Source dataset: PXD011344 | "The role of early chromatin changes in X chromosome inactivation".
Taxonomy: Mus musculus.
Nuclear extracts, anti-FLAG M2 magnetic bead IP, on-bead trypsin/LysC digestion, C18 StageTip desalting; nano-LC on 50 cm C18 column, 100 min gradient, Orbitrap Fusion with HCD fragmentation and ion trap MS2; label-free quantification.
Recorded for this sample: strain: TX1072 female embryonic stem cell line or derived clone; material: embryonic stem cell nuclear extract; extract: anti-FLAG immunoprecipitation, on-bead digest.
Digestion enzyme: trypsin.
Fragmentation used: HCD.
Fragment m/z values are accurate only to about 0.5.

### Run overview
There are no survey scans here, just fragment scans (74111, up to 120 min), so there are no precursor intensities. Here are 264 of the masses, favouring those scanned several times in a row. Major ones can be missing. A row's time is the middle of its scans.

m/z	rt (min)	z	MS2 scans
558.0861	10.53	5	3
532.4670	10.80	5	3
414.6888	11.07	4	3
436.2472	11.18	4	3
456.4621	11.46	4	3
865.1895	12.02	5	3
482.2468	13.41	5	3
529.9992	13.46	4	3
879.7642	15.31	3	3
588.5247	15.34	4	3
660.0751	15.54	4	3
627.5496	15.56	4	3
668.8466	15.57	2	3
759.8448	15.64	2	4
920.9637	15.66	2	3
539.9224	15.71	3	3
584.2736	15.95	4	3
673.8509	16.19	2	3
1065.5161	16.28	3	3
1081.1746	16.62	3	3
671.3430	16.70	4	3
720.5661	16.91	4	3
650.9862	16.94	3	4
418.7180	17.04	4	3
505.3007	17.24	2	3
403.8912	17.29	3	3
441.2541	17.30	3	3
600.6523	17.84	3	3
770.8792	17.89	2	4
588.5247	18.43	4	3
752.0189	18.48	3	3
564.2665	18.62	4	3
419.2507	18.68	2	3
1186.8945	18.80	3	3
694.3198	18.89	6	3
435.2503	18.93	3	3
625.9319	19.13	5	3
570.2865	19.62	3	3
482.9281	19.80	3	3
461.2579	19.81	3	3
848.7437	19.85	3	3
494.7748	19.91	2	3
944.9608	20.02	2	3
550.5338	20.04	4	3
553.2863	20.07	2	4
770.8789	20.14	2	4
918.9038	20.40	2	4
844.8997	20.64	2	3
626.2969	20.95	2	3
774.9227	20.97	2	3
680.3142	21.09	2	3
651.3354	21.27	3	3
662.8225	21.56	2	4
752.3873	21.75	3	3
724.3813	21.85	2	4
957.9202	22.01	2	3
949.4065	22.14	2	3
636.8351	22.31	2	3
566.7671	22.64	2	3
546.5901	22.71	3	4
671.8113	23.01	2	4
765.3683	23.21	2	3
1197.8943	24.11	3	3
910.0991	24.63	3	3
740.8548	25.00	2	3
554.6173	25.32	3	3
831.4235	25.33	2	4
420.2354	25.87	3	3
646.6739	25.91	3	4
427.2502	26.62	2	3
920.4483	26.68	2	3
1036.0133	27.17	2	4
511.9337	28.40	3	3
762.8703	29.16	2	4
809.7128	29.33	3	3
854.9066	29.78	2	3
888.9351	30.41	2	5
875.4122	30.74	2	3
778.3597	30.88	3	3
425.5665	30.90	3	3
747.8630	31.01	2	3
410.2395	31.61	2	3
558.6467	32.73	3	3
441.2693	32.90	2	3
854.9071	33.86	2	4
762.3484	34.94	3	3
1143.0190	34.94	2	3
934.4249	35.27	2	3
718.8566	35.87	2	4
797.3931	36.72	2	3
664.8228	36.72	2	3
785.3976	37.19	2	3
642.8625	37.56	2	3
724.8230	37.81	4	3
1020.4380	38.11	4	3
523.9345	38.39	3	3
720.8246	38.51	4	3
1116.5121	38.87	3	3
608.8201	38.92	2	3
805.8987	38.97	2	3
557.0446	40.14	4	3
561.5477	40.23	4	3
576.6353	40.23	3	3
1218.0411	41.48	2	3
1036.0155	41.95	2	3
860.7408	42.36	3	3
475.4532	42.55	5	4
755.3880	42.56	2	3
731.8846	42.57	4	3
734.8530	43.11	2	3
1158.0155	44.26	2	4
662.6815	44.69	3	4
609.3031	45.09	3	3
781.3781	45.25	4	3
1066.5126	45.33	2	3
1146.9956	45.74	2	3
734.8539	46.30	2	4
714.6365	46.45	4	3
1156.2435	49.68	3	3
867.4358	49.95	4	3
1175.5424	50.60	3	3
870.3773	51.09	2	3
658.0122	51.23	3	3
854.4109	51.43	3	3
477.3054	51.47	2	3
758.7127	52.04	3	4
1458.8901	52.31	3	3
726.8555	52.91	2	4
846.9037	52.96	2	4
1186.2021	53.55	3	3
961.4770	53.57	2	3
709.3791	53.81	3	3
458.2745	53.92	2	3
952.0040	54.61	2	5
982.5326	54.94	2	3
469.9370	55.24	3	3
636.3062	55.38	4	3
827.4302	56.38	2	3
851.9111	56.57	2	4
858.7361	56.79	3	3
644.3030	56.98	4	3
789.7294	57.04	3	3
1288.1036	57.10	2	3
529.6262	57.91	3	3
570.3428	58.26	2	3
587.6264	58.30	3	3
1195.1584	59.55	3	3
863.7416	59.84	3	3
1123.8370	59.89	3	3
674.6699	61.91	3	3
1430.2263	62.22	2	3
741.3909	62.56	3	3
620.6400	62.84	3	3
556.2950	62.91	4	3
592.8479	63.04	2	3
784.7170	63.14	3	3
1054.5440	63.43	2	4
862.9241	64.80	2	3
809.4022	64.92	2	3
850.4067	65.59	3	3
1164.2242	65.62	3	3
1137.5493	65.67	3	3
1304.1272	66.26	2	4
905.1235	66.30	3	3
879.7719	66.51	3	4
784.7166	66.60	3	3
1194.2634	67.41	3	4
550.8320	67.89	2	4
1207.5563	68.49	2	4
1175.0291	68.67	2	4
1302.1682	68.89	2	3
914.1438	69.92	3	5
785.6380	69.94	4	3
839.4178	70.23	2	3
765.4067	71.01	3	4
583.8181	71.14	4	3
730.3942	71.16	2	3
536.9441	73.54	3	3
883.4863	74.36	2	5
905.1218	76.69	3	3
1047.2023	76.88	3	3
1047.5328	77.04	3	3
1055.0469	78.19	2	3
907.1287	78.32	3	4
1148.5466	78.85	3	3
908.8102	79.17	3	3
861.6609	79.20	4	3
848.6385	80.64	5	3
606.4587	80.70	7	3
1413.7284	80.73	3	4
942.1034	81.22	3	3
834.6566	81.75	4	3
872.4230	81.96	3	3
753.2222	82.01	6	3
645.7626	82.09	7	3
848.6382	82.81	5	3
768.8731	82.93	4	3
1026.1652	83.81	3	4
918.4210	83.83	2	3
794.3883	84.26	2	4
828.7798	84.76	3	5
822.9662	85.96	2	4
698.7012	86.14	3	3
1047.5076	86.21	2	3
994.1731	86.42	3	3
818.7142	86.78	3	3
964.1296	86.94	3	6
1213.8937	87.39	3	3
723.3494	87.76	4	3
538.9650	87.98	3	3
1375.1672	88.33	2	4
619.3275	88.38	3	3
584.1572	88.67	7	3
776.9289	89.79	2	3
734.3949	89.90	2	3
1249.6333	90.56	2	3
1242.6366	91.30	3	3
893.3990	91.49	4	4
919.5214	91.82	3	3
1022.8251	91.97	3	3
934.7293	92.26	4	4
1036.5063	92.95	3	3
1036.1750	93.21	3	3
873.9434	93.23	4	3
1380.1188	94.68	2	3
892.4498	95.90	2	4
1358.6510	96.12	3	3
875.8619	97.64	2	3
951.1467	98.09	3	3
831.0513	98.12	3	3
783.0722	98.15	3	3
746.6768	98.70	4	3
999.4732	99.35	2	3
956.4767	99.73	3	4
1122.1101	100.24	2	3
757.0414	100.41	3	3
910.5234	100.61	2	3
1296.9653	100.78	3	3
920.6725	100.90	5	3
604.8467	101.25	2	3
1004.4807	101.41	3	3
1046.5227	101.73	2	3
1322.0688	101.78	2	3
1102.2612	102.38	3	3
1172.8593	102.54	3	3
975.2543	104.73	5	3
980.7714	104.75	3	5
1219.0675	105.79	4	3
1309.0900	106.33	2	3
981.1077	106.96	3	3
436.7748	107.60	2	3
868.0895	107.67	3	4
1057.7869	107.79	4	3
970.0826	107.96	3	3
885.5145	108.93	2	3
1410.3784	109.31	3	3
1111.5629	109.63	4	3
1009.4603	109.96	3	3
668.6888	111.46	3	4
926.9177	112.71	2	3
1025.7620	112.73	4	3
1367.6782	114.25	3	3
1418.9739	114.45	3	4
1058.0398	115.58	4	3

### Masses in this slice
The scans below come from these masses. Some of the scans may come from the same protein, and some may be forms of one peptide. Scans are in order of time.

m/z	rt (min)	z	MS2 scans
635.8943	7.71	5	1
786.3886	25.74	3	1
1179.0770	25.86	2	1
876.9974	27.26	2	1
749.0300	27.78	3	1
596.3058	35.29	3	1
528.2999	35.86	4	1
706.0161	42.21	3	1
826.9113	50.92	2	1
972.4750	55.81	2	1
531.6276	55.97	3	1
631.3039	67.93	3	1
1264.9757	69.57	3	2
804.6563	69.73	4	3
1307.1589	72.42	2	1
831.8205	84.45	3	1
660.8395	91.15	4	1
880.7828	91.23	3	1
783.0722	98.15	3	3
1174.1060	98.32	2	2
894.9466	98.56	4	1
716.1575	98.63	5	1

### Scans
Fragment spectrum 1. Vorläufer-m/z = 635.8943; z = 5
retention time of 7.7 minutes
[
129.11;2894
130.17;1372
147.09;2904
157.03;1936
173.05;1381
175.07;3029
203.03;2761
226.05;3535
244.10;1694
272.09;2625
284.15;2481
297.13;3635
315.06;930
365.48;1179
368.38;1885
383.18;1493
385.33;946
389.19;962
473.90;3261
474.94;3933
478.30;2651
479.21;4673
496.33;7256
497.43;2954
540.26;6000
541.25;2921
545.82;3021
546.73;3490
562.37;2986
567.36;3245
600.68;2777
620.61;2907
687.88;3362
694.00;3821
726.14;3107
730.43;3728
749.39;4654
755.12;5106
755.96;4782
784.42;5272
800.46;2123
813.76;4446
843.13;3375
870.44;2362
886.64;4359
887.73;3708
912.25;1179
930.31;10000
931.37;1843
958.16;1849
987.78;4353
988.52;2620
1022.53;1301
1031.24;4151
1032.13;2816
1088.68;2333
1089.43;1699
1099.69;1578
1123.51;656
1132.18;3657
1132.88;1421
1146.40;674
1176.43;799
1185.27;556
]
Best hit: QAPQAAGDSSSDSDSSSSEEEEKTPKPPAKK
ID confidence: 0.98
Explained peaks:
| m/z | ion |
|---|---|
| 129.11 | y1-18 |
| 147.09 | y1 |
| 297.13 | b3 |
| 383.18 | y7(2+) |
| 478.30 | b5-18 |
| 496.33 | b5 |
| 497.43 | b5 13C |
| 540.26 | y5 |
| 562.37 | y10(2+) or y15(3+) |
| 567.36 | b6 |
| 620.61 | y17(3+) |
| 687.88 | y19(3+) |
| 694.00 | b15-18(2+) |
| 726.14 | y20(3+) |
| 755.12 | y21(3+) |
| 784.42 | y22(3+) |
| 843.13 | y15(2+) |
| 870.44 | y25(3+) |
| 886.64 | y16(2+) |
| 930.31 | y17(2+) |
| 987.78 | y18(2+) |
| 1031.24 | y19(2+) |
| 1088.68 | y20(2+) |
| 1132.18 | y21(2+) |
| 1146.40 | b23-18(2+) |
| 1185.27 | b13-17 |

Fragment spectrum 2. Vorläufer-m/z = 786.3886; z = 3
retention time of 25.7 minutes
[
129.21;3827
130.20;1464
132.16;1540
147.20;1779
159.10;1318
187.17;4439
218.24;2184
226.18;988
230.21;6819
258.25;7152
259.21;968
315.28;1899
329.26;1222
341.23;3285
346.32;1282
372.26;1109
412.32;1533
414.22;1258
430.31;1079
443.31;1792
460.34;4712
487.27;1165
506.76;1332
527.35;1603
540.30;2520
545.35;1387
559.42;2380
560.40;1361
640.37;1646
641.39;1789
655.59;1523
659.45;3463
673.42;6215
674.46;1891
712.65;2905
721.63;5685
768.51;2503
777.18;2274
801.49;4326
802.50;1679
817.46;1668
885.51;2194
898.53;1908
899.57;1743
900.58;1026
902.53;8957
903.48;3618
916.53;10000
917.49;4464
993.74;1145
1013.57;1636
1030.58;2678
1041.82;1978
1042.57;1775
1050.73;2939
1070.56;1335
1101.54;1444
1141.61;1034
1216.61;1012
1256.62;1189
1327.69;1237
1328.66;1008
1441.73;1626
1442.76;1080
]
Best hit: AWNDTTKVPGADAQTQNVNQAK
ID confidence: 0.99
Explained peaks:
| m/z | ion |
|---|---|
| 129.21 | y1-18 |
| 147.20 | y1 |
| 159.10 | immonium W |
| 218.24 | y2 |
| 230.21 | a2 |
| 258.25 | b2 |
| 329.26 | y3-17 |
| 346.32 | y3 |
| 372.26 | b3 |
| 443.31 | y4-17 |
| 460.34 | y4 |
| 487.27 | b4 |
| 559.42 | y5 |
| 655.59 | b13-18(2+) |
| 673.42 | y6 |
| 674.46 | y6 13C |
| 721.63 | y14(2+) |
| 801.49 | y7 |
| 802.50 | y7 13C |
| 817.46 | b7 |
| 885.51 | y17(2+) or y8-17 |
| 898.53 | b8-18 |
| 902.53 | y8 |
| 903.48 | y8 13C |
| 916.53 | b8 |
| 917.49 | b8 13C |
| 993.74 | y19(2+) |
| 1013.57 | b9 |
| 1030.58 | y9 |
| 1050.73 | y20(2+) |
| 1070.56 | b10 or b20(2+) |
| 1101.54 | y10 |
| 1141.61 | b11 |
| 1216.61 | y11 |
| 1256.62 | b12 |
| 1327.69 | b13 |
| 1328.66 | b13 13C |
| 1441.73 | y14 |
| 1442.76 | y14 13C |

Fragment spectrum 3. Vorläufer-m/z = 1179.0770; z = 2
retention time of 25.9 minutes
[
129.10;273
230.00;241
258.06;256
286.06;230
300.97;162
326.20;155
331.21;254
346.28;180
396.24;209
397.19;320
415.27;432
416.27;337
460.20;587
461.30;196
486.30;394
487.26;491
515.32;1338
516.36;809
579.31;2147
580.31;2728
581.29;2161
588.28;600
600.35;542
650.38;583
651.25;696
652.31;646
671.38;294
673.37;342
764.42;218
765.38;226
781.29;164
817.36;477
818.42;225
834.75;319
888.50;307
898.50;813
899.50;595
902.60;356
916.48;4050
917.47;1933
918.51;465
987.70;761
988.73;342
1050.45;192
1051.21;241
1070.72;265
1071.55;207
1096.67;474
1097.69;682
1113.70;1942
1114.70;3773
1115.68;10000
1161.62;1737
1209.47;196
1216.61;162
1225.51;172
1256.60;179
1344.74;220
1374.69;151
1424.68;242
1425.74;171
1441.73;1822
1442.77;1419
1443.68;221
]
Same neutral mass as scan 2, at another charge and at about the same time. Shared peaks include that scan's b8, b12, y3, y4, y6, y8, y11 and y14.
Best hit: AWNDTTKVPGADAQTQNVNQAK
ID confidence: 0.99
Explained peaks:
| m/z | ion |
|---|---|
| 129.10 | y1-18 |
| 258.06 | b2 |
| 346.28 | y3 |
| 460.20 | y4 |
| 461.30 | y4 13C |
| 487.26 | b4 |
| 588.28 | b5 |
| 671.38 | b6-18 |
| 673.37 | y6 |
| 817.36 | b7 |
| 818.42 | b7 13C |
| 888.50 | a8 |
| 898.50 | b8-18 |
| 902.60 | y8 |
| 916.48 | b8 |
| 917.47 | b8 13C |
| 1216.61 | y11 |
| 1256.60 | b12 |
| 1344.74 | y13 |
| 1424.68 | y14-17 |
| 1425.74 | y14-17 13C |
| 1441.73 | y14 |
| 1442.77 | y14 13C |

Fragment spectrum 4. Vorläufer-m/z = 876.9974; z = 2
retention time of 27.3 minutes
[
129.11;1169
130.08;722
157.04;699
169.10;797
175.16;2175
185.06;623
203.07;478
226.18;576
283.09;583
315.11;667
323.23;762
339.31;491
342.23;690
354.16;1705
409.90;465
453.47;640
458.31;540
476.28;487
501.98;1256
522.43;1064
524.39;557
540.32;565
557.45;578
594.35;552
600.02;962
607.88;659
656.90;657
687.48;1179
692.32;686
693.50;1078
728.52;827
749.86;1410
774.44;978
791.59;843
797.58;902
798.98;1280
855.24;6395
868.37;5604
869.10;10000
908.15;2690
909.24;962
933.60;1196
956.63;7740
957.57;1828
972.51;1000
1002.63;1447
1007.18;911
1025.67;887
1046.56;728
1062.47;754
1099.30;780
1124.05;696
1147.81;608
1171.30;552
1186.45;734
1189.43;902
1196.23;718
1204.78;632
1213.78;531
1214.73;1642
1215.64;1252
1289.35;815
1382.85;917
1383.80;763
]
Best hit: RGQPTPALAPGPAPAPVR
ID confidence: 0.90
Explained peaks:
| m/z | ion |
|---|---|
| 129.11 | a1 |
| 157.04 | y1-18 |
| 175.16 | y1 |
| 342.23 | b3 |
| 354.16 | y3-17 |
| 522.43 | b5-18 or y5-17 |
| 540.32 | b5 |
| 798.98 | y17(2+) |
| 868.37 | prec-18(2+) |
| 972.51 | b10-17 |
| 1046.56 | b11 |
| 1213.78 | y13 |
| 1214.73 | b13 |
| 1215.64 | b13 13C |
| 1382.85 | b15 |
| 1383.80 | b15 13C |

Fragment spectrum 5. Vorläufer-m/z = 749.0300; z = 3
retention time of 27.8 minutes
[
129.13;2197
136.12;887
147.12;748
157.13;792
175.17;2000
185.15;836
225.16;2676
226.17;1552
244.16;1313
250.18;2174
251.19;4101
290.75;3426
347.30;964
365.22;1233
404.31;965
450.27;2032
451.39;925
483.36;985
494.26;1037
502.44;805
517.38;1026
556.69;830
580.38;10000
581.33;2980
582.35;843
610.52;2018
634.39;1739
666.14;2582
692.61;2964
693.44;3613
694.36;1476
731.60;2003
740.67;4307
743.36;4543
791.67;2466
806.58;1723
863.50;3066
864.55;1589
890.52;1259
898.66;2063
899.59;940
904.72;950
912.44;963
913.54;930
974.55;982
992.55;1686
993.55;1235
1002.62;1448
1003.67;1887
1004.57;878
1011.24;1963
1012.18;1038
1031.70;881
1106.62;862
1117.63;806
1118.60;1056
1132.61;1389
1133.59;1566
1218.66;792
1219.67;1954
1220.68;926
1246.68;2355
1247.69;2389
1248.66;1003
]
Best hit: HSPQPSPSSSFNEGLLPGNHR
ID confidence: 0.99
Explained peaks:
| m/z | ion |
|---|---|
| 157.13 | y1-18 |
| 175.17 | y1 |
| 225.16 | b2 |
| 290.75 | y5(2+) |
| 347.30 | y6(2+) |
| 450.27 | b4 |
| 483.36 | y4 |
| 580.38 | y5 |
| 581.33 | y5 13C |
| 634.39 | b6 |
| 693.44 | y6 |
| 694.36 | y6 13C |
| 743.36 | prec-18(3+) |
| 806.58 | y7 or y15(2+) |
| 863.50 | y8 |
| 864.55 | y8 13C |
| 898.66 | y17(2+) |
| 974.55 | y9-18 or b10-18 |
| 992.55 | y9 |
| 993.55 | y9 13C |
| 1011.24 | y19(2+) |
| 1106.62 | y10 |

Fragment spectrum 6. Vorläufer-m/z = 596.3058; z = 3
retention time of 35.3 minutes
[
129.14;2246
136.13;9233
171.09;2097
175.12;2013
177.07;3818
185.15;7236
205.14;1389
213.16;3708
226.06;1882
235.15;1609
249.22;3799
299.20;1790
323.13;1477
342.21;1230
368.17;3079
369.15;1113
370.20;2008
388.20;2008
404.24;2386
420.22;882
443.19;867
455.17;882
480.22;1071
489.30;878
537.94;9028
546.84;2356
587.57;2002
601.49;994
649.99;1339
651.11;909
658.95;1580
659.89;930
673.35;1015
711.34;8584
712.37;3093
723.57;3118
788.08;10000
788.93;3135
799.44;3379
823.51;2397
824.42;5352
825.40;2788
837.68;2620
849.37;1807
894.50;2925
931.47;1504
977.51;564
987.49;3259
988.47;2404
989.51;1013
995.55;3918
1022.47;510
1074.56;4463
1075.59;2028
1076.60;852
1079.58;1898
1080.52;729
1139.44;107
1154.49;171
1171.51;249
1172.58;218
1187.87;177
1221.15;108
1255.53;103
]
Best hit: LVEEELPKMQADAGTR
ID confidence: 0.99
Explained peaks:
| m/z | ion |
|---|---|
| 175.12 | y1 |
| 185.15 | a2 |
| 213.16 | b2 |
| 342.21 | b3 |
| 404.24 | y4 |
| 443.19 | a4 |
| 489.30 | y9(2+) |
| 537.94 | y10(2+) |
| 649.99 | y12-18(2+) |
| 658.95 | y12(2+) |
| 723.57 | y13(2+) |
| 788.08 | y14(2+) |
| 837.68 | y15(2+) |
| 849.37 | y8 |
| 977.51 | y9 |
| 1074.56 | y10 |
| 1075.59 | y10 13C |

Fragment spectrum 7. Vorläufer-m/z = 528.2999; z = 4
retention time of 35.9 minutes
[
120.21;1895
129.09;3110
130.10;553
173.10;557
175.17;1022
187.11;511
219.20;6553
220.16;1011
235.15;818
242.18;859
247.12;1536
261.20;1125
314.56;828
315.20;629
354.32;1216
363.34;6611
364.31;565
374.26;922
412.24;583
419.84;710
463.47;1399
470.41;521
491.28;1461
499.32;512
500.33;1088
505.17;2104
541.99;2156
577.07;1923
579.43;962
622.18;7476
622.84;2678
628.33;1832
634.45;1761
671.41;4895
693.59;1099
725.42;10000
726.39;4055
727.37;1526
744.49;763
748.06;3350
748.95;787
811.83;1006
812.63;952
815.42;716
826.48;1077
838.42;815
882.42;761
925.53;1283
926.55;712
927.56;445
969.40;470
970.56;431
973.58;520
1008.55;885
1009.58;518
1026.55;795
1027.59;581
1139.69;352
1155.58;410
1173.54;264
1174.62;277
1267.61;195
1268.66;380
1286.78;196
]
Best hit: VFGALKGAVDGGLSIPHSTKR
ID confidence: 0.99
Explained peaks:
| m/z | ion |
|---|---|
| 120.21 | immonium F |
| 175.17 | y1 |
| 219.20 | a2 |
| 247.12 | b2 |
| 363.34 | y6(2+) |
| 419.84 | y7(2+) |
| 463.47 | y8(2+) |
| 491.28 | y4 |
| 541.99 | y16(3+) |
| 577.07 | y11(2+) |
| 579.43 | y17(3+) |
| 622.18 | y19(3+) |
| 628.33 | y5 |
| 634.45 | y12(2+) |
| 671.41 | y20(3+) |
| 693.59 | b15(2+) |
| 725.42 | y6 |
| 726.39 | y6 13C |
| 744.49 | b8 |
| 748.06 | y15(2+) |
| 811.83 | y16(2+) |
| 826.48 | b9-17 |
| 838.42 | y7 |
| 925.53 | y8 |
| 926.55 | y8 13C |
| 1267.61 | y12 |

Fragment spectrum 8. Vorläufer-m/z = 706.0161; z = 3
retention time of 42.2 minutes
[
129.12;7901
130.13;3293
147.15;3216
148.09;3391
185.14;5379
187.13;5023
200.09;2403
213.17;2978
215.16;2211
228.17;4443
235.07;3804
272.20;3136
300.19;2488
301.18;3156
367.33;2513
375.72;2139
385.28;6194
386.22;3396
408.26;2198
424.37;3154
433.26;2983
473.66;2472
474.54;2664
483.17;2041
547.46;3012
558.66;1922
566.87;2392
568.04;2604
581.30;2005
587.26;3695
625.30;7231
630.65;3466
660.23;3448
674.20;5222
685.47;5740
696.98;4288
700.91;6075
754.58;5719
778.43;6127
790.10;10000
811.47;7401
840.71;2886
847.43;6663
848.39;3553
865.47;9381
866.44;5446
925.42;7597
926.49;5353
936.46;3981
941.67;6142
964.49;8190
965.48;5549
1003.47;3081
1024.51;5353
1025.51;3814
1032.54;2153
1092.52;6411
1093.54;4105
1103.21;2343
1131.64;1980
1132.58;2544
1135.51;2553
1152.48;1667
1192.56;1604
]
Best hit: GSYRGGSISVQVNSVKFDSE
ID confidence: 0.99
Explained peaks:
| m/z | ion |
|---|---|
| 148.09 | y1 |
| 235.07 | y2 |
| 433.26 | b9(2+) |
| 473.66 | b10-18(2+) |
| 483.17 | b10(2+) |
| 625.30 | y5 |
| 696.98 | b14(2+) |
| 778.43 | b8 |
| 811.47 | y7 |
| 847.43 | b9-18 |
| 848.39 | b9-18 13C |
| 865.47 | b9 |
| 866.44 | b9 13C |
| 925.42 | y8 |
| 926.49 | y8 13C |
| 941.67 | b18(2+) |
| 964.49 | b10 |
| 965.48 | b10 13C |
| 1024.51 | y9 |
| 1025.51 | y9 13C |
| 1092.52 | b11 |
| 1093.54 | b11 13C |
| 1135.51 | y10-17 |
| 1152.48 | y10 |

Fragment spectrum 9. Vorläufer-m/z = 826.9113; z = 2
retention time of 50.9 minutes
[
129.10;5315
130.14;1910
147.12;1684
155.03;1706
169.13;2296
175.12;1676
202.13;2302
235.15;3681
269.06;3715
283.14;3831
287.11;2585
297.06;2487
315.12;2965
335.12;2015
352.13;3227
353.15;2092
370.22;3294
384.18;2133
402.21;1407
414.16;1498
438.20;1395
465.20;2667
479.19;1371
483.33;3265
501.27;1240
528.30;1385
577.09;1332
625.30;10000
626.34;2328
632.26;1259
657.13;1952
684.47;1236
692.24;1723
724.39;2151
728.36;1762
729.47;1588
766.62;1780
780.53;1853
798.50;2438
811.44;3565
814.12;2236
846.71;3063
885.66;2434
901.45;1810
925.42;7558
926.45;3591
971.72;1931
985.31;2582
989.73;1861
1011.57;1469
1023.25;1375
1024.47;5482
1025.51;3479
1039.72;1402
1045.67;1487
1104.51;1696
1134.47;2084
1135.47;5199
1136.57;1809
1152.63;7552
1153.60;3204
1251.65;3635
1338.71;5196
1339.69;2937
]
Compared with scan 8, this peptide measures about 463.22 Da lighter. Shared peaks include that scan's y2, y5, y7, y8, y9 and y10. Moved by the same mass: that scan's b8 to 315.12 (b4 here), b9 to 402.21 (b5 here), b10 to 501.27 (b6 here).
Best hit: GGSISVQVNSVKFDSE
ID confidence: 0.99
Explained peaks:
| m/z | ion |
|---|---|
| 202.13 | b3 |
| 235.15 | y2 |
| 287.11 | a4 |
| 315.12 | b4 |
| 384.18 | b5-18 |
| 402.21 | b5 |
| 479.19 | y4-18 |
| 483.33 | b6-18 |
| 501.27 | b6 |
| 577.09 | y10(2+) |
| 625.30 | y5 |
| 724.39 | y6 |
| 728.36 | b8 |
| 798.50 | y15(2+) |
| 811.44 | y7 |
| 901.45 | a10 |
| 925.42 | y8 |
| 926.45 | y8 13C |
| 1011.57 | b11-17 |
| 1024.47 | y9 |
| 1025.51 | y9 13C |
| 1152.63 | y10 |
| 1153.60 | y10 13C |
| 1251.65 | y11 |
| 1338.71 | y12 |
| 1339.69 | y12 13C |

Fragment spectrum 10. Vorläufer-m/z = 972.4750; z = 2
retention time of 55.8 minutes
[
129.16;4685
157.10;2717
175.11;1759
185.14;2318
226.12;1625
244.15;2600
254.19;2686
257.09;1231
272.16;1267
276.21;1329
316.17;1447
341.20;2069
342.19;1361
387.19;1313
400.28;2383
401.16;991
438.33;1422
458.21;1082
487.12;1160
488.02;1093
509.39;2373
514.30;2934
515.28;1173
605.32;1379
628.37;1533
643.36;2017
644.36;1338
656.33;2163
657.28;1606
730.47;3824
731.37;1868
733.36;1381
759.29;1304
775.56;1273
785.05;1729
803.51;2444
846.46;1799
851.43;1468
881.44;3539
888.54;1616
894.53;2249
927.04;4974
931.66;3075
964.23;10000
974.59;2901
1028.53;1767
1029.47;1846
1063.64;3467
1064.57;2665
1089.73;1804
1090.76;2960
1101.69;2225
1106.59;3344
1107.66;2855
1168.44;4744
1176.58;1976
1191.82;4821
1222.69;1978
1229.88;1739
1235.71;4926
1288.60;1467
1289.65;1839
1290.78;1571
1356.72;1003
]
Best hit: RPPSAFFLFC[Trioxidation]SENRPK
ID confidence: 0.90
Explained peaks:
| m/z | ion |
|---|---|
| 129.16 | a1 or y1-18 |
| 226.12 | y2-18 or a2 |
| 244.15 | y2 |
| 254.19 | b2 |
| 400.28 | y3 |
| 438.33 | b4 |
| 509.39 | b5 |
| 514.30 | y4 |
| 515.28 | y4 13C |
| 628.37 | a6 |
| 643.36 | y5 |
| 656.33 | b6 |
| 730.47 | y6 |
| 731.37 | y6 13C |
| 775.56 | a7 |
| 803.51 | b7 |
| 881.44 | y7 |
| 888.54 | a8 |
| 894.53 | y15(2+) |
| 1028.53 | y8 |
| 1063.64 | b9 |
| 1064.57 | b9 13C |
| 1288.60 | y10 |

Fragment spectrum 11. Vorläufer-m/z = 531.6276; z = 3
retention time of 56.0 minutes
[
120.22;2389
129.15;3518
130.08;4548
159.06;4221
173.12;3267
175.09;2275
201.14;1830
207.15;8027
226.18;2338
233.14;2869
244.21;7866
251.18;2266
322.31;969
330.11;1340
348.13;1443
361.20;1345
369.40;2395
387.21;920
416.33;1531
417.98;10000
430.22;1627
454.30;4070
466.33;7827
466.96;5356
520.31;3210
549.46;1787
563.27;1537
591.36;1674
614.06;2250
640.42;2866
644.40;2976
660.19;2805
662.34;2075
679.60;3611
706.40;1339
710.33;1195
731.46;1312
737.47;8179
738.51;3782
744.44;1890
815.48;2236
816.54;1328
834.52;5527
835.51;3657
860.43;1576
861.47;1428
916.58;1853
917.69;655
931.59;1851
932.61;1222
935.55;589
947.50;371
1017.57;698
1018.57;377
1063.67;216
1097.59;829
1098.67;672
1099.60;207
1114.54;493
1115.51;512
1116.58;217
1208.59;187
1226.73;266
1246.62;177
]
Best hit: AGPYSSVPPPSVPLPK
ID confidence: 0.99
Explained peaks:
| m/z | ion |
|---|---|
| 129.15 | b2 or y1-18 |
| 130.08 | y1-17 |
| 226.18 | b3 or y2-18 |
| 244.21 | y2 |
| 361.20 | a4 |
| 369.40 | y7(2+) |
| 417.98 | y8(2+) |
| 454.30 | y4 |
| 466.33 | y9(2+) |
| 563.27 | b6 |
| 640.42 | y6 |
| 644.40 | b7-18 |
| 662.34 | b7 |
| 737.47 | y7 |
| 738.51 | y7 13C |
| 834.52 | y8 |
| 835.51 | y8 13C |
| 931.59 | y9 |
| 932.61 | y9 13C |
| 935.55 | b10-18 |

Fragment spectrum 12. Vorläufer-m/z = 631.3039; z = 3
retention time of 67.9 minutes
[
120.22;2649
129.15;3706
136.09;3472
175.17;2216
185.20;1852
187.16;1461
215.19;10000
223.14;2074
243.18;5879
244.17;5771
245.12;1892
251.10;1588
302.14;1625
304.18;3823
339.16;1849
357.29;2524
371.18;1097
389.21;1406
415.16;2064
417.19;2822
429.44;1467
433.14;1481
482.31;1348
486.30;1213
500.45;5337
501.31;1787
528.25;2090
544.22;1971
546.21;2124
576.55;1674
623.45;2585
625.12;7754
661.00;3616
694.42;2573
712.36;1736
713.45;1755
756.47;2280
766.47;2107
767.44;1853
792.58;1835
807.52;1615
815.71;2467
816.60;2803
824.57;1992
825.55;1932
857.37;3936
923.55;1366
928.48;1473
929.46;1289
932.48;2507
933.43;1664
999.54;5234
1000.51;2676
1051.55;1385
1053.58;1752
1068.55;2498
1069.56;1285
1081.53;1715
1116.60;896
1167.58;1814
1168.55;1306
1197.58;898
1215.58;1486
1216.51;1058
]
Best hit: IEGDMIVC[Dioxidation]AAYAHELPK
ID confidence: 0.90
Explained peaks:
| m/z | ion |
|---|---|
| 129.15 | y1-18 |
| 136.09 | immonium Y |
| 215.19 | a2 |
| 243.18 | b2 |
| 244.17 | y2 |
| 357.29 | y3 |
| 415.16 | b4 |
| 429.44 | y7(2+) |
| 486.30 | y4 |
| 500.45 | y9(2+) |
| 528.25 | b5-18 |
| 546.21 | b5 |
| 623.45 | y5 |
| 694.42 | y6 |
| 857.37 | y7 |
| 928.48 | y8 |
| 999.54 | y9 |
| 1000.51 | y9 13C |
| 1215.58 | y11-18 |
| 1216.51 | y11-18 13C |

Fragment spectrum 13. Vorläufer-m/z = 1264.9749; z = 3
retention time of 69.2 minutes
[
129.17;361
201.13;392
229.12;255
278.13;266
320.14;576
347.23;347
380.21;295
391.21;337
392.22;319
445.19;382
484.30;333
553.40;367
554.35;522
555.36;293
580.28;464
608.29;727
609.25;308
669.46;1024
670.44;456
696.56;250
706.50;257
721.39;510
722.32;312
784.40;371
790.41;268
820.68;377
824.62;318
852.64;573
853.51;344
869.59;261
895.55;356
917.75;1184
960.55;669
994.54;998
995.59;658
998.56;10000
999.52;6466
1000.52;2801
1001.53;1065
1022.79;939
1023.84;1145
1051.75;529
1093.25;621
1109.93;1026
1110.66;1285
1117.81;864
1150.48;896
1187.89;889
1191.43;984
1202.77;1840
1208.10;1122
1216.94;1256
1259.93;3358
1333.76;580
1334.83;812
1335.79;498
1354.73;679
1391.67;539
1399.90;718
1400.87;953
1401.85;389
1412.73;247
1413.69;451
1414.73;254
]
Best hit: GDFFPPERPQQLPHGLGGIGMGLGPGGQPIDANHLSK with an M+1 precursor
ID confidence: 0.75
Other candidates: GDFFPPERPQQLPHGLGGIGMGLGPGGQ[Deamidated]PIDANHLSK (prob. 0.10); something else (prob. 0.15)
Explained peaks, taking the likeliest candidate:
| m/z | ion |
|---|---|
| 129.17 | y1-18 |
| 320.14 | b3 |
| 347.23 | y3 |
| 484.30 | y4 |
| 580.28 | y5-18 |
| 669.46 | y6 |
| 670.44 | y6 13C |
| 784.40 | y7 |
| 790.41 | b7 |
| 994.54 | y9 |
| 995.59 | y9 13C |
| 1022.79 | b19(2+) |
| 1333.76 | y13 |
| 1399.90 | b28(2+) |
| 1412.73 | b12 |

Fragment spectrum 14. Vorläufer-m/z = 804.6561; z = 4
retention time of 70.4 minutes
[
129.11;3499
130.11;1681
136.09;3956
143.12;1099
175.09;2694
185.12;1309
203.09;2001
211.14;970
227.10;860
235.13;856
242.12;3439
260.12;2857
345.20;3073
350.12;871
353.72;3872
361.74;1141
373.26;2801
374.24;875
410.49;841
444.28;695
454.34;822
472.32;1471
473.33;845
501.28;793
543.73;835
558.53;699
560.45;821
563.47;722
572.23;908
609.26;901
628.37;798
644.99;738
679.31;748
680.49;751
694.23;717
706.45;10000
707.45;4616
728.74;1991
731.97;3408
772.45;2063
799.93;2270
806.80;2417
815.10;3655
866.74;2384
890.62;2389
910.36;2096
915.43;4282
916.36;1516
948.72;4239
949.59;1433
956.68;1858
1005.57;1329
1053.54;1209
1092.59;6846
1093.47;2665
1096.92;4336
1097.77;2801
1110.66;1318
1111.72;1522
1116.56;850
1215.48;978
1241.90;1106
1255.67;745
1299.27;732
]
Best hit: not identified

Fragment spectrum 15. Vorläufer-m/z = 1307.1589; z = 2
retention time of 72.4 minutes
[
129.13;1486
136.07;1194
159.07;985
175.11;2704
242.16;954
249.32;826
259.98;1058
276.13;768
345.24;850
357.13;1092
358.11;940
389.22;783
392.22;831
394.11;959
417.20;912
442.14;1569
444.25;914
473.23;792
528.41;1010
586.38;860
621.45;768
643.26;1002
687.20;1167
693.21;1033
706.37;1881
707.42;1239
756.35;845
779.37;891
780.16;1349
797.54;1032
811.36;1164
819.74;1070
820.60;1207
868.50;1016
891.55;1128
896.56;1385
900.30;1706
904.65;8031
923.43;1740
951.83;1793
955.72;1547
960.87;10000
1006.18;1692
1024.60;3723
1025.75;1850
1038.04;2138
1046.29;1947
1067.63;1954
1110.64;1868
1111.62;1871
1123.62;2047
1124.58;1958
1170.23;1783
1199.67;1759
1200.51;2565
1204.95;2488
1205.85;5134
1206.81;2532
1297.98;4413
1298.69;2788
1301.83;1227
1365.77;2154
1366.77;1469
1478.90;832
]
Best hit: LYDEGDPSEKLELVTGTNVYITR with an M+1 precursor
ID confidence: 0.99
Explained peaks:
| m/z | ion |
|---|---|
| 136.07 | immonium Y |
| 175.11 | y1 |
| 249.32 | a2 |
| 276.13 | y2 |
| 389.22 | y3 |
| 392.22 | b3 |
| 693.21 | b6 |
| 868.50 | y15(2+) |
| 923.43 | y8 |
| 960.87 | y17(2+) |
| 1024.60 | y9 |
| 1025.75 | y9 13C |
| 1123.62 | y10 |
| 1297.98 | prec-18(2+) |
| 1365.77 | y12 |
| 1366.77 | y12 13C |
| 1478.90 | y13 |

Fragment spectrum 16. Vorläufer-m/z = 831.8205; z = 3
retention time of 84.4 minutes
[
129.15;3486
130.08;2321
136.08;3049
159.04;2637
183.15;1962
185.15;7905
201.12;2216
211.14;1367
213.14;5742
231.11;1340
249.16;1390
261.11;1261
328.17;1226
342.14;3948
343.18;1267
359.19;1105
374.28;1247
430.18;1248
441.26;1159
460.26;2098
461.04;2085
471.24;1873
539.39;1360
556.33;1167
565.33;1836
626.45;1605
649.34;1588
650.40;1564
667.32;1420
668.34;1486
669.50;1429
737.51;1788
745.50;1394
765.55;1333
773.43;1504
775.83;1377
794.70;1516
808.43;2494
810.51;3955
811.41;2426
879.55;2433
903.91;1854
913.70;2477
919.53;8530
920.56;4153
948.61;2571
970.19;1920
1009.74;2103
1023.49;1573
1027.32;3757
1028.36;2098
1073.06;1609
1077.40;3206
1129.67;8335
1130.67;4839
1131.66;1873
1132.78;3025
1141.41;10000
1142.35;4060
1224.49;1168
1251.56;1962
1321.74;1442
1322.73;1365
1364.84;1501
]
Best hit: LVEVNLNNIKNIPIPTLKDFAK
ID confidence: 0.90
Explained peaks:
| m/z | ion |
|---|---|
| 129.15 | y1-18 |
| 183.15 | y3(2+) |
| 185.15 | a2 |
| 201.12 | y2-17 |
| 213.14 | b2 |
| 342.14 | b3 |
| 441.26 | b4 |
| 460.26 | y8(2+) |
| 626.45 | b11(2+) |
| 668.34 | b6 |
| 879.55 | b8-17 |
| 913.70 | y16(2+) |
| 919.53 | y8 |
| 920.56 | y8 13C |
| 970.19 | y17(2+) |
| 1027.32 | y18(2+) |
| 1129.67 | y10 |
| 1130.67 | y10 13C |
| 1141.41 | y20(2+) |
| 1251.56 | b11 |
| 1364.84 | b12 |

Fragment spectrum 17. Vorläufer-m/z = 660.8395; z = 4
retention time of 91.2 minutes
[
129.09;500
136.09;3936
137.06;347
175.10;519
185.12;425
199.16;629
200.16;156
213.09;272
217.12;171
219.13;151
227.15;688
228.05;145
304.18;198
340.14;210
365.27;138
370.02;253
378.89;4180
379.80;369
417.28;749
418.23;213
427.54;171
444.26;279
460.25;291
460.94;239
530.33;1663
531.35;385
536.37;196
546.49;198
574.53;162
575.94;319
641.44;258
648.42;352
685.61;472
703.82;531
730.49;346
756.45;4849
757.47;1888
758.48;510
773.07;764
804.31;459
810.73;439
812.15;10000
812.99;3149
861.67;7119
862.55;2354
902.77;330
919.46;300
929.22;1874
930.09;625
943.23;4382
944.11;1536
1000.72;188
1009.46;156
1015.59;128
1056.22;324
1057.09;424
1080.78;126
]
Best hit: SEMLRDIIREYTDVYPEIIER
ID confidence: 0.99
Explained peaks:
| m/z | ion |
|---|---|
| 136.09 | immonium Y |
| 175.10 | y1 |
| 199.16 | b2-18 |
| 217.12 | b2 |
| 378.89 | y6(2+) |
| 417.28 | y3 |
| 418.23 | y3 13C |
| 460.25 | y7(2+) |
| 530.33 | y4 |
| 531.35 | y4 13C |
| 641.44 | y5-18 |
| 703.82 | b11(2+) |
| 756.45 | y6 |
| 757.47 | y6 13C |
| 812.15 | b13(2+) |
| 861.67 | b14(2+) |
| 919.46 | y7 |
| 943.23 | b15(2+) |
| 1056.22 | b17(2+) |

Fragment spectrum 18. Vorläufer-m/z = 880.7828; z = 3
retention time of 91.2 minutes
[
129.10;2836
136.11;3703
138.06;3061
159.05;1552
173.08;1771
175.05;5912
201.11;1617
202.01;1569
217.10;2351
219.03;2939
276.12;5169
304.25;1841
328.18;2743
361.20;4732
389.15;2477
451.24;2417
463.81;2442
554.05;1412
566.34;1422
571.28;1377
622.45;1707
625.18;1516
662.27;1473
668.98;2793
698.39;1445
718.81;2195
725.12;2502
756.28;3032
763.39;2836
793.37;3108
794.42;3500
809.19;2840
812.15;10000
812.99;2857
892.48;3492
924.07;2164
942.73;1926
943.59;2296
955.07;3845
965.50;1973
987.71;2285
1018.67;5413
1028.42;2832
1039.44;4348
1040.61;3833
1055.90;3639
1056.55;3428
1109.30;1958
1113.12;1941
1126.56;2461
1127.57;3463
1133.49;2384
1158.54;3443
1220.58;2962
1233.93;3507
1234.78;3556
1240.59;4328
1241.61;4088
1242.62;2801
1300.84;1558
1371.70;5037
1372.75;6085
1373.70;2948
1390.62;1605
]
The same neutral mass as scan 17, at another charge and at about the same time. Shared peaks include that scan's b2, b13(2+), b17(2+), y1 and y6.
Best hit: SEMLRDIIREYTDVYPEIIER
ID confidence: 0.99
Explained peaks:
| m/z | ion |
|---|---|
| 136.11 | immonium Y |
| 175.05 | y1 |
| 217.10 | b2 |
| 304.25 | y2 |
| 622.45 | b10(2+) |
| 756.28 | y6 |
| 812.15 | b13(2+) |
| 955.07 | y15(2+) |
| 1018.67 | y8 |
| 1055.90 | b17(2+) |
| 1133.49 | y9 |
| 1233.93 | b20(2+) |
| 1234.78 | y10 |

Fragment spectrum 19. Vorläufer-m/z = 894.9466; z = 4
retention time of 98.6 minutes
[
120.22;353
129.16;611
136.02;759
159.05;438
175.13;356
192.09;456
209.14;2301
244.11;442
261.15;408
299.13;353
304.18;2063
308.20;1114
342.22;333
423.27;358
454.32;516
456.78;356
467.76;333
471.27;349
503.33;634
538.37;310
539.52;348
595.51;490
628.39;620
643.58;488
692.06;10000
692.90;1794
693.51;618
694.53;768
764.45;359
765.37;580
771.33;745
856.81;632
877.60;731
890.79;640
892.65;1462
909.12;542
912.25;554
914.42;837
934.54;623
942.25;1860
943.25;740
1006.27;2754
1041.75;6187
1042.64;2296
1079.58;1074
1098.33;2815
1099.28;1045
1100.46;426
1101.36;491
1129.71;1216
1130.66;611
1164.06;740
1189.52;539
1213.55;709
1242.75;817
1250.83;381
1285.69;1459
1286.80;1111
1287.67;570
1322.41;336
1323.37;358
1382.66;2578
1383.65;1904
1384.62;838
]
Best hit: AHVDSFNYAALEGLSHAVQAIPPFEFAFKDER
ID confidence: 0.99
Explained peaks:
| m/z | ion |
|---|---|
| 120.22 | immonium F |
| 136.02 | immonium Y |
| 175.13 | y1 |
| 209.14 | b2 |
| 304.18 | y2 |
| 308.20 | b3 |
| 423.27 | b4 |
| 456.78 | y7(2+) |
| 467.76 | b8(2+) |
| 503.33 | b9(2+) |
| 692.06 | y11(2+) |
| 765.37 | y6 |
| 771.33 | b7 |
| 892.65 | b17(2+) |
| 934.54 | b8 |
| 942.25 | b18(2+) |
| 1006.27 | b19(2+) |
| 1041.75 | b20(2+) |
| 1098.33 | b21(2+) |
| 1189.52 | b11 |
| 1285.69 | y10 |
| 1322.41 | y24(2+) |
| 1382.66 | y11 |
| 1383.65 | y11 13C |

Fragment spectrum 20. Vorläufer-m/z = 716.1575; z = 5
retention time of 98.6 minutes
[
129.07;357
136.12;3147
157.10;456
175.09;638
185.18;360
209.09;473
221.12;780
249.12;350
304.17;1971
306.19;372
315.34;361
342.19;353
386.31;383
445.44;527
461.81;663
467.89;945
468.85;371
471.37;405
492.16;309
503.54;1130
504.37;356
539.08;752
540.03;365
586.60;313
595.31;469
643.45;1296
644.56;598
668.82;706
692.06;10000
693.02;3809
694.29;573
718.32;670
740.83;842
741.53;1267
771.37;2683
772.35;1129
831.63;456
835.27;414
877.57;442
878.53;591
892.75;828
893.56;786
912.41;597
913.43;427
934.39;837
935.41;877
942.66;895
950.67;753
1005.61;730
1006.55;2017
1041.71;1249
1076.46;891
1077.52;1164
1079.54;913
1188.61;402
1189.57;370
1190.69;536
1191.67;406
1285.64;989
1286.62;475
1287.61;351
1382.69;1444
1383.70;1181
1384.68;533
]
The same neutral mass as scan 19, at another charge and at about the same time. Recurring here: that scan's b9(2+), b17(2+), b20(2+), y1, y2, y10, y11 and y11(2+).
Best hit: AHVDSFNYAALEGLSHAVQAIPPFEFAFKDER
ID confidence: 0.90
Explained peaks:
| m/z | ion |
|---|---|
| 136.12 | immonium Y |
| 157.10 | y1-18 |
| 175.09 | y1 |
| 209.09 | b2 |
| 304.17 | y2 |
| 386.31 | b7(2+) |
| 467.89 | b8(2+) |
| 492.16 | b5-18 |
| 503.54 | b9(2+) |
| 643.45 | y10(2+) |
| 692.06 | y11(2+) |
| 694.29 | y5 |
| 771.37 | b7 |
| 772.35 | b7 13C |
| 892.75 | b17(2+) |
| 912.41 | y7 |
| 913.43 | y7 13C |
| 934.39 | b8 |
| 1041.71 | b20(2+) |
| 1076.46 | b10 |
| 1188.61 | y9 |
| 1285.64 | y10 |
| 1382.69 | y11 |
| 1383.70 | y11 13C |

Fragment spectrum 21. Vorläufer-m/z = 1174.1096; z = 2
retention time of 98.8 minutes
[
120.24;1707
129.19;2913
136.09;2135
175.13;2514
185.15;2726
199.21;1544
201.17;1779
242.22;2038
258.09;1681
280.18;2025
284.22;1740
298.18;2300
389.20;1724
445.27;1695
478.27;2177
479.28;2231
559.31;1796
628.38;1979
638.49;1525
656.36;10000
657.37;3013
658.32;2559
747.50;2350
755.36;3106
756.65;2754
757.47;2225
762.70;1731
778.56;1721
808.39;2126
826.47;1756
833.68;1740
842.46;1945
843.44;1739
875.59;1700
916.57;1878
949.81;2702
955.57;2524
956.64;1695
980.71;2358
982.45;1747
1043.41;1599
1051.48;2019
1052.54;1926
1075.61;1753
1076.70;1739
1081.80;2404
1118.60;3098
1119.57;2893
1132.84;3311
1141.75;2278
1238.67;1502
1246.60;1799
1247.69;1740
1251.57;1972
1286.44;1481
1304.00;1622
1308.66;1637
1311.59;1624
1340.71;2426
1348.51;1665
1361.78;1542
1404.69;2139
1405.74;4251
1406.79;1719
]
Best hit: SVPSIFAAAVGTQGWQGLVSSER
ID confidence: 0.90
Explained peaks:
| m/z | ion |
|---|---|
| 120.24 | immonium F |
| 175.13 | y1 |
| 284.22 | b3 |
| 478.27 | y4 |
| 559.31 | y5-18 |
| 747.50 | y7 |
| 755.36 | b8-18 |
| 826.47 | b9-18 |
| 875.59 | y8 |
| 1118.60 | y10 |
| 1246.60 | y11 |
| 1247.69 | y11 13C |
| 1404.69 | y13 |

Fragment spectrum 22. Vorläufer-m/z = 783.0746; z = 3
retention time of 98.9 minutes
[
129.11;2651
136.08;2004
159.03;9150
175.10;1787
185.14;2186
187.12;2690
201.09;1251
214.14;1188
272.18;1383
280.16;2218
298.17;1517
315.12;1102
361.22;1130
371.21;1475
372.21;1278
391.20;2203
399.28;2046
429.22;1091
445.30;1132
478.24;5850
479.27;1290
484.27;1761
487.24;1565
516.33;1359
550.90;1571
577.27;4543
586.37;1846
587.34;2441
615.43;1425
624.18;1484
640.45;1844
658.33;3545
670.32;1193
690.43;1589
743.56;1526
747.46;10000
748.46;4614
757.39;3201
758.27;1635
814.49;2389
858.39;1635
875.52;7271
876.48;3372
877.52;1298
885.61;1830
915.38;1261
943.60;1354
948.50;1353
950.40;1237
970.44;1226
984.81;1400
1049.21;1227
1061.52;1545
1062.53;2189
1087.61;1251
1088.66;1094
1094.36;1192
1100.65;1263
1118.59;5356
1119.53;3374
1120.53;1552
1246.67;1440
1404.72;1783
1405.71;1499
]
Same neutral mass as scan 21, at another charge and at about the same time. The peaks in common include scan 21's y1, y4, y7, y8, y10, y11 and y13.
Best hit: SVPSIFAAAVGTQGWQGLVSSER
ID confidence: 0.99
Explained peaks:
| m/z | ion |
|---|---|
| 159.03 | immonium W |
| 175.10 | y1 |
| 187.12 | b2 |
| 371.21 | b4 |
| 391.20 | y3 |
| 478.24 | y4 |
| 479.27 | y4 13C |
| 484.27 | b5 |
| 577.27 | y5 |
| 690.43 | y6 |
| 743.56 | y14-18(2+) |
| 747.46 | y7 |
| 748.46 | y7 13C |
| 814.49 | y16-18(2+) |
| 858.39 | y8-17 |
| 875.52 | y8 |
| 876.48 | y8 13C |
| 943.60 | b10 |
| 1061.52 | y9 |
| 1100.65 | y10-18 |
| 1118.59 | y10 |
| 1119.53 | y10 13C |
| 1246.67 | y11 |
| 1404.72 | y13 |
| 1405.71 | y13 13C |

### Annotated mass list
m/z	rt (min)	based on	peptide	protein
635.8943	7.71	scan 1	QAPQAAGDSSSDSDSSSSEEEEKTPKPPAKK	Nolc1
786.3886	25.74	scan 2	AWNDTTKVPGADAQTQNVNQAK	Maged1
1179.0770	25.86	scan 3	AWNDTTKVPGADAQTQNVNQAK	Maged1
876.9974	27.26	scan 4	RGQPTPALAPGPAPAPVR	Dnajb6
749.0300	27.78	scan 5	HSPQPSPSSSFNEGLLPGNHR	Amotl2
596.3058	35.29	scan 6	LVEEELPKMQADAGTR	Hirip3
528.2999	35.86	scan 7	VFGALKGAVDGGLSIPHSTKR	Rpl5
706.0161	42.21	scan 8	GSYRGGSISVQVNSVKFDSE	Nolc1
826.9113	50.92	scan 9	GGSISVQVNSVKFDSE	Nolc1
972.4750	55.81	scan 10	RPPSAFFLFC[Trioxidation]SENRPK	Hmgb2
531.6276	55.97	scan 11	AGPYSSVPPPSVPLPK	Nolc1
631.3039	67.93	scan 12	IEGDMIVC[Dioxidation]AAYAHELPK	Rpl5
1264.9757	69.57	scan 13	GDFFPPERPQQLPHGLGGIGMGLGPGGQPIDANHLSK with an M+1 precursor (uncertain)	Hnrnpm
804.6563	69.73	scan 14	unknown	-
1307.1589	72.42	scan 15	LYDEGDPSEKLELVTGTNVYITR with an M+1 precursor	Nacc1
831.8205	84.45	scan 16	LVEVNLNNIKNIPIPTLKDFAK	Tmod3
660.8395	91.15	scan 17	SEMLRDIIREYTDVYPEIIER	Maged1
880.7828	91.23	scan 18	SEMLRDIIREYTDVYPEIIER	Maged1
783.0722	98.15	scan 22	SVPSIFAAAVGTQGWQGLVSSER	Amotl2
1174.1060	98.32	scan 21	SVPSIFAAAVGTQGWQGLVSSER	Amotl2
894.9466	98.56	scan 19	AHVDSFNYAALEGLSHAVQAIPPFEFAFKDER	Polr1b
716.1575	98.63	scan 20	AHVDSFNYAALEGLSHAVQAIPPFEFAFKDER	Polr1b

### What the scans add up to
- Scans 1, 8, 9 and 11: 4 peptides of Nucleolar and coiled-body phosphoprotein 1 (Nolc1, E9Q5C9). These scans cover residues 295-310, 465-495 and 683-702 of its 702 residues.
- Scans 2, 3, 17 and 18: 2 peptides of Melanoma-associated antigen D1 (Maged1, Q9QYH6). These scans cover residues 182-203 and 492-512 of its 775 residues.
- Scans 5, 21 and 22: 2 peptides of Angiomotin-like protein 2 (Amotl2, Q8K371). These scans cover residues 598-618 and 664-686 of its 772 residues.
- Scans 7 and 12: 2 peptides of Large ribosomal subunit protein uL18 (Rpl5, P47962). These scans cover residues 69-85 and 159-179 of its 297 residues.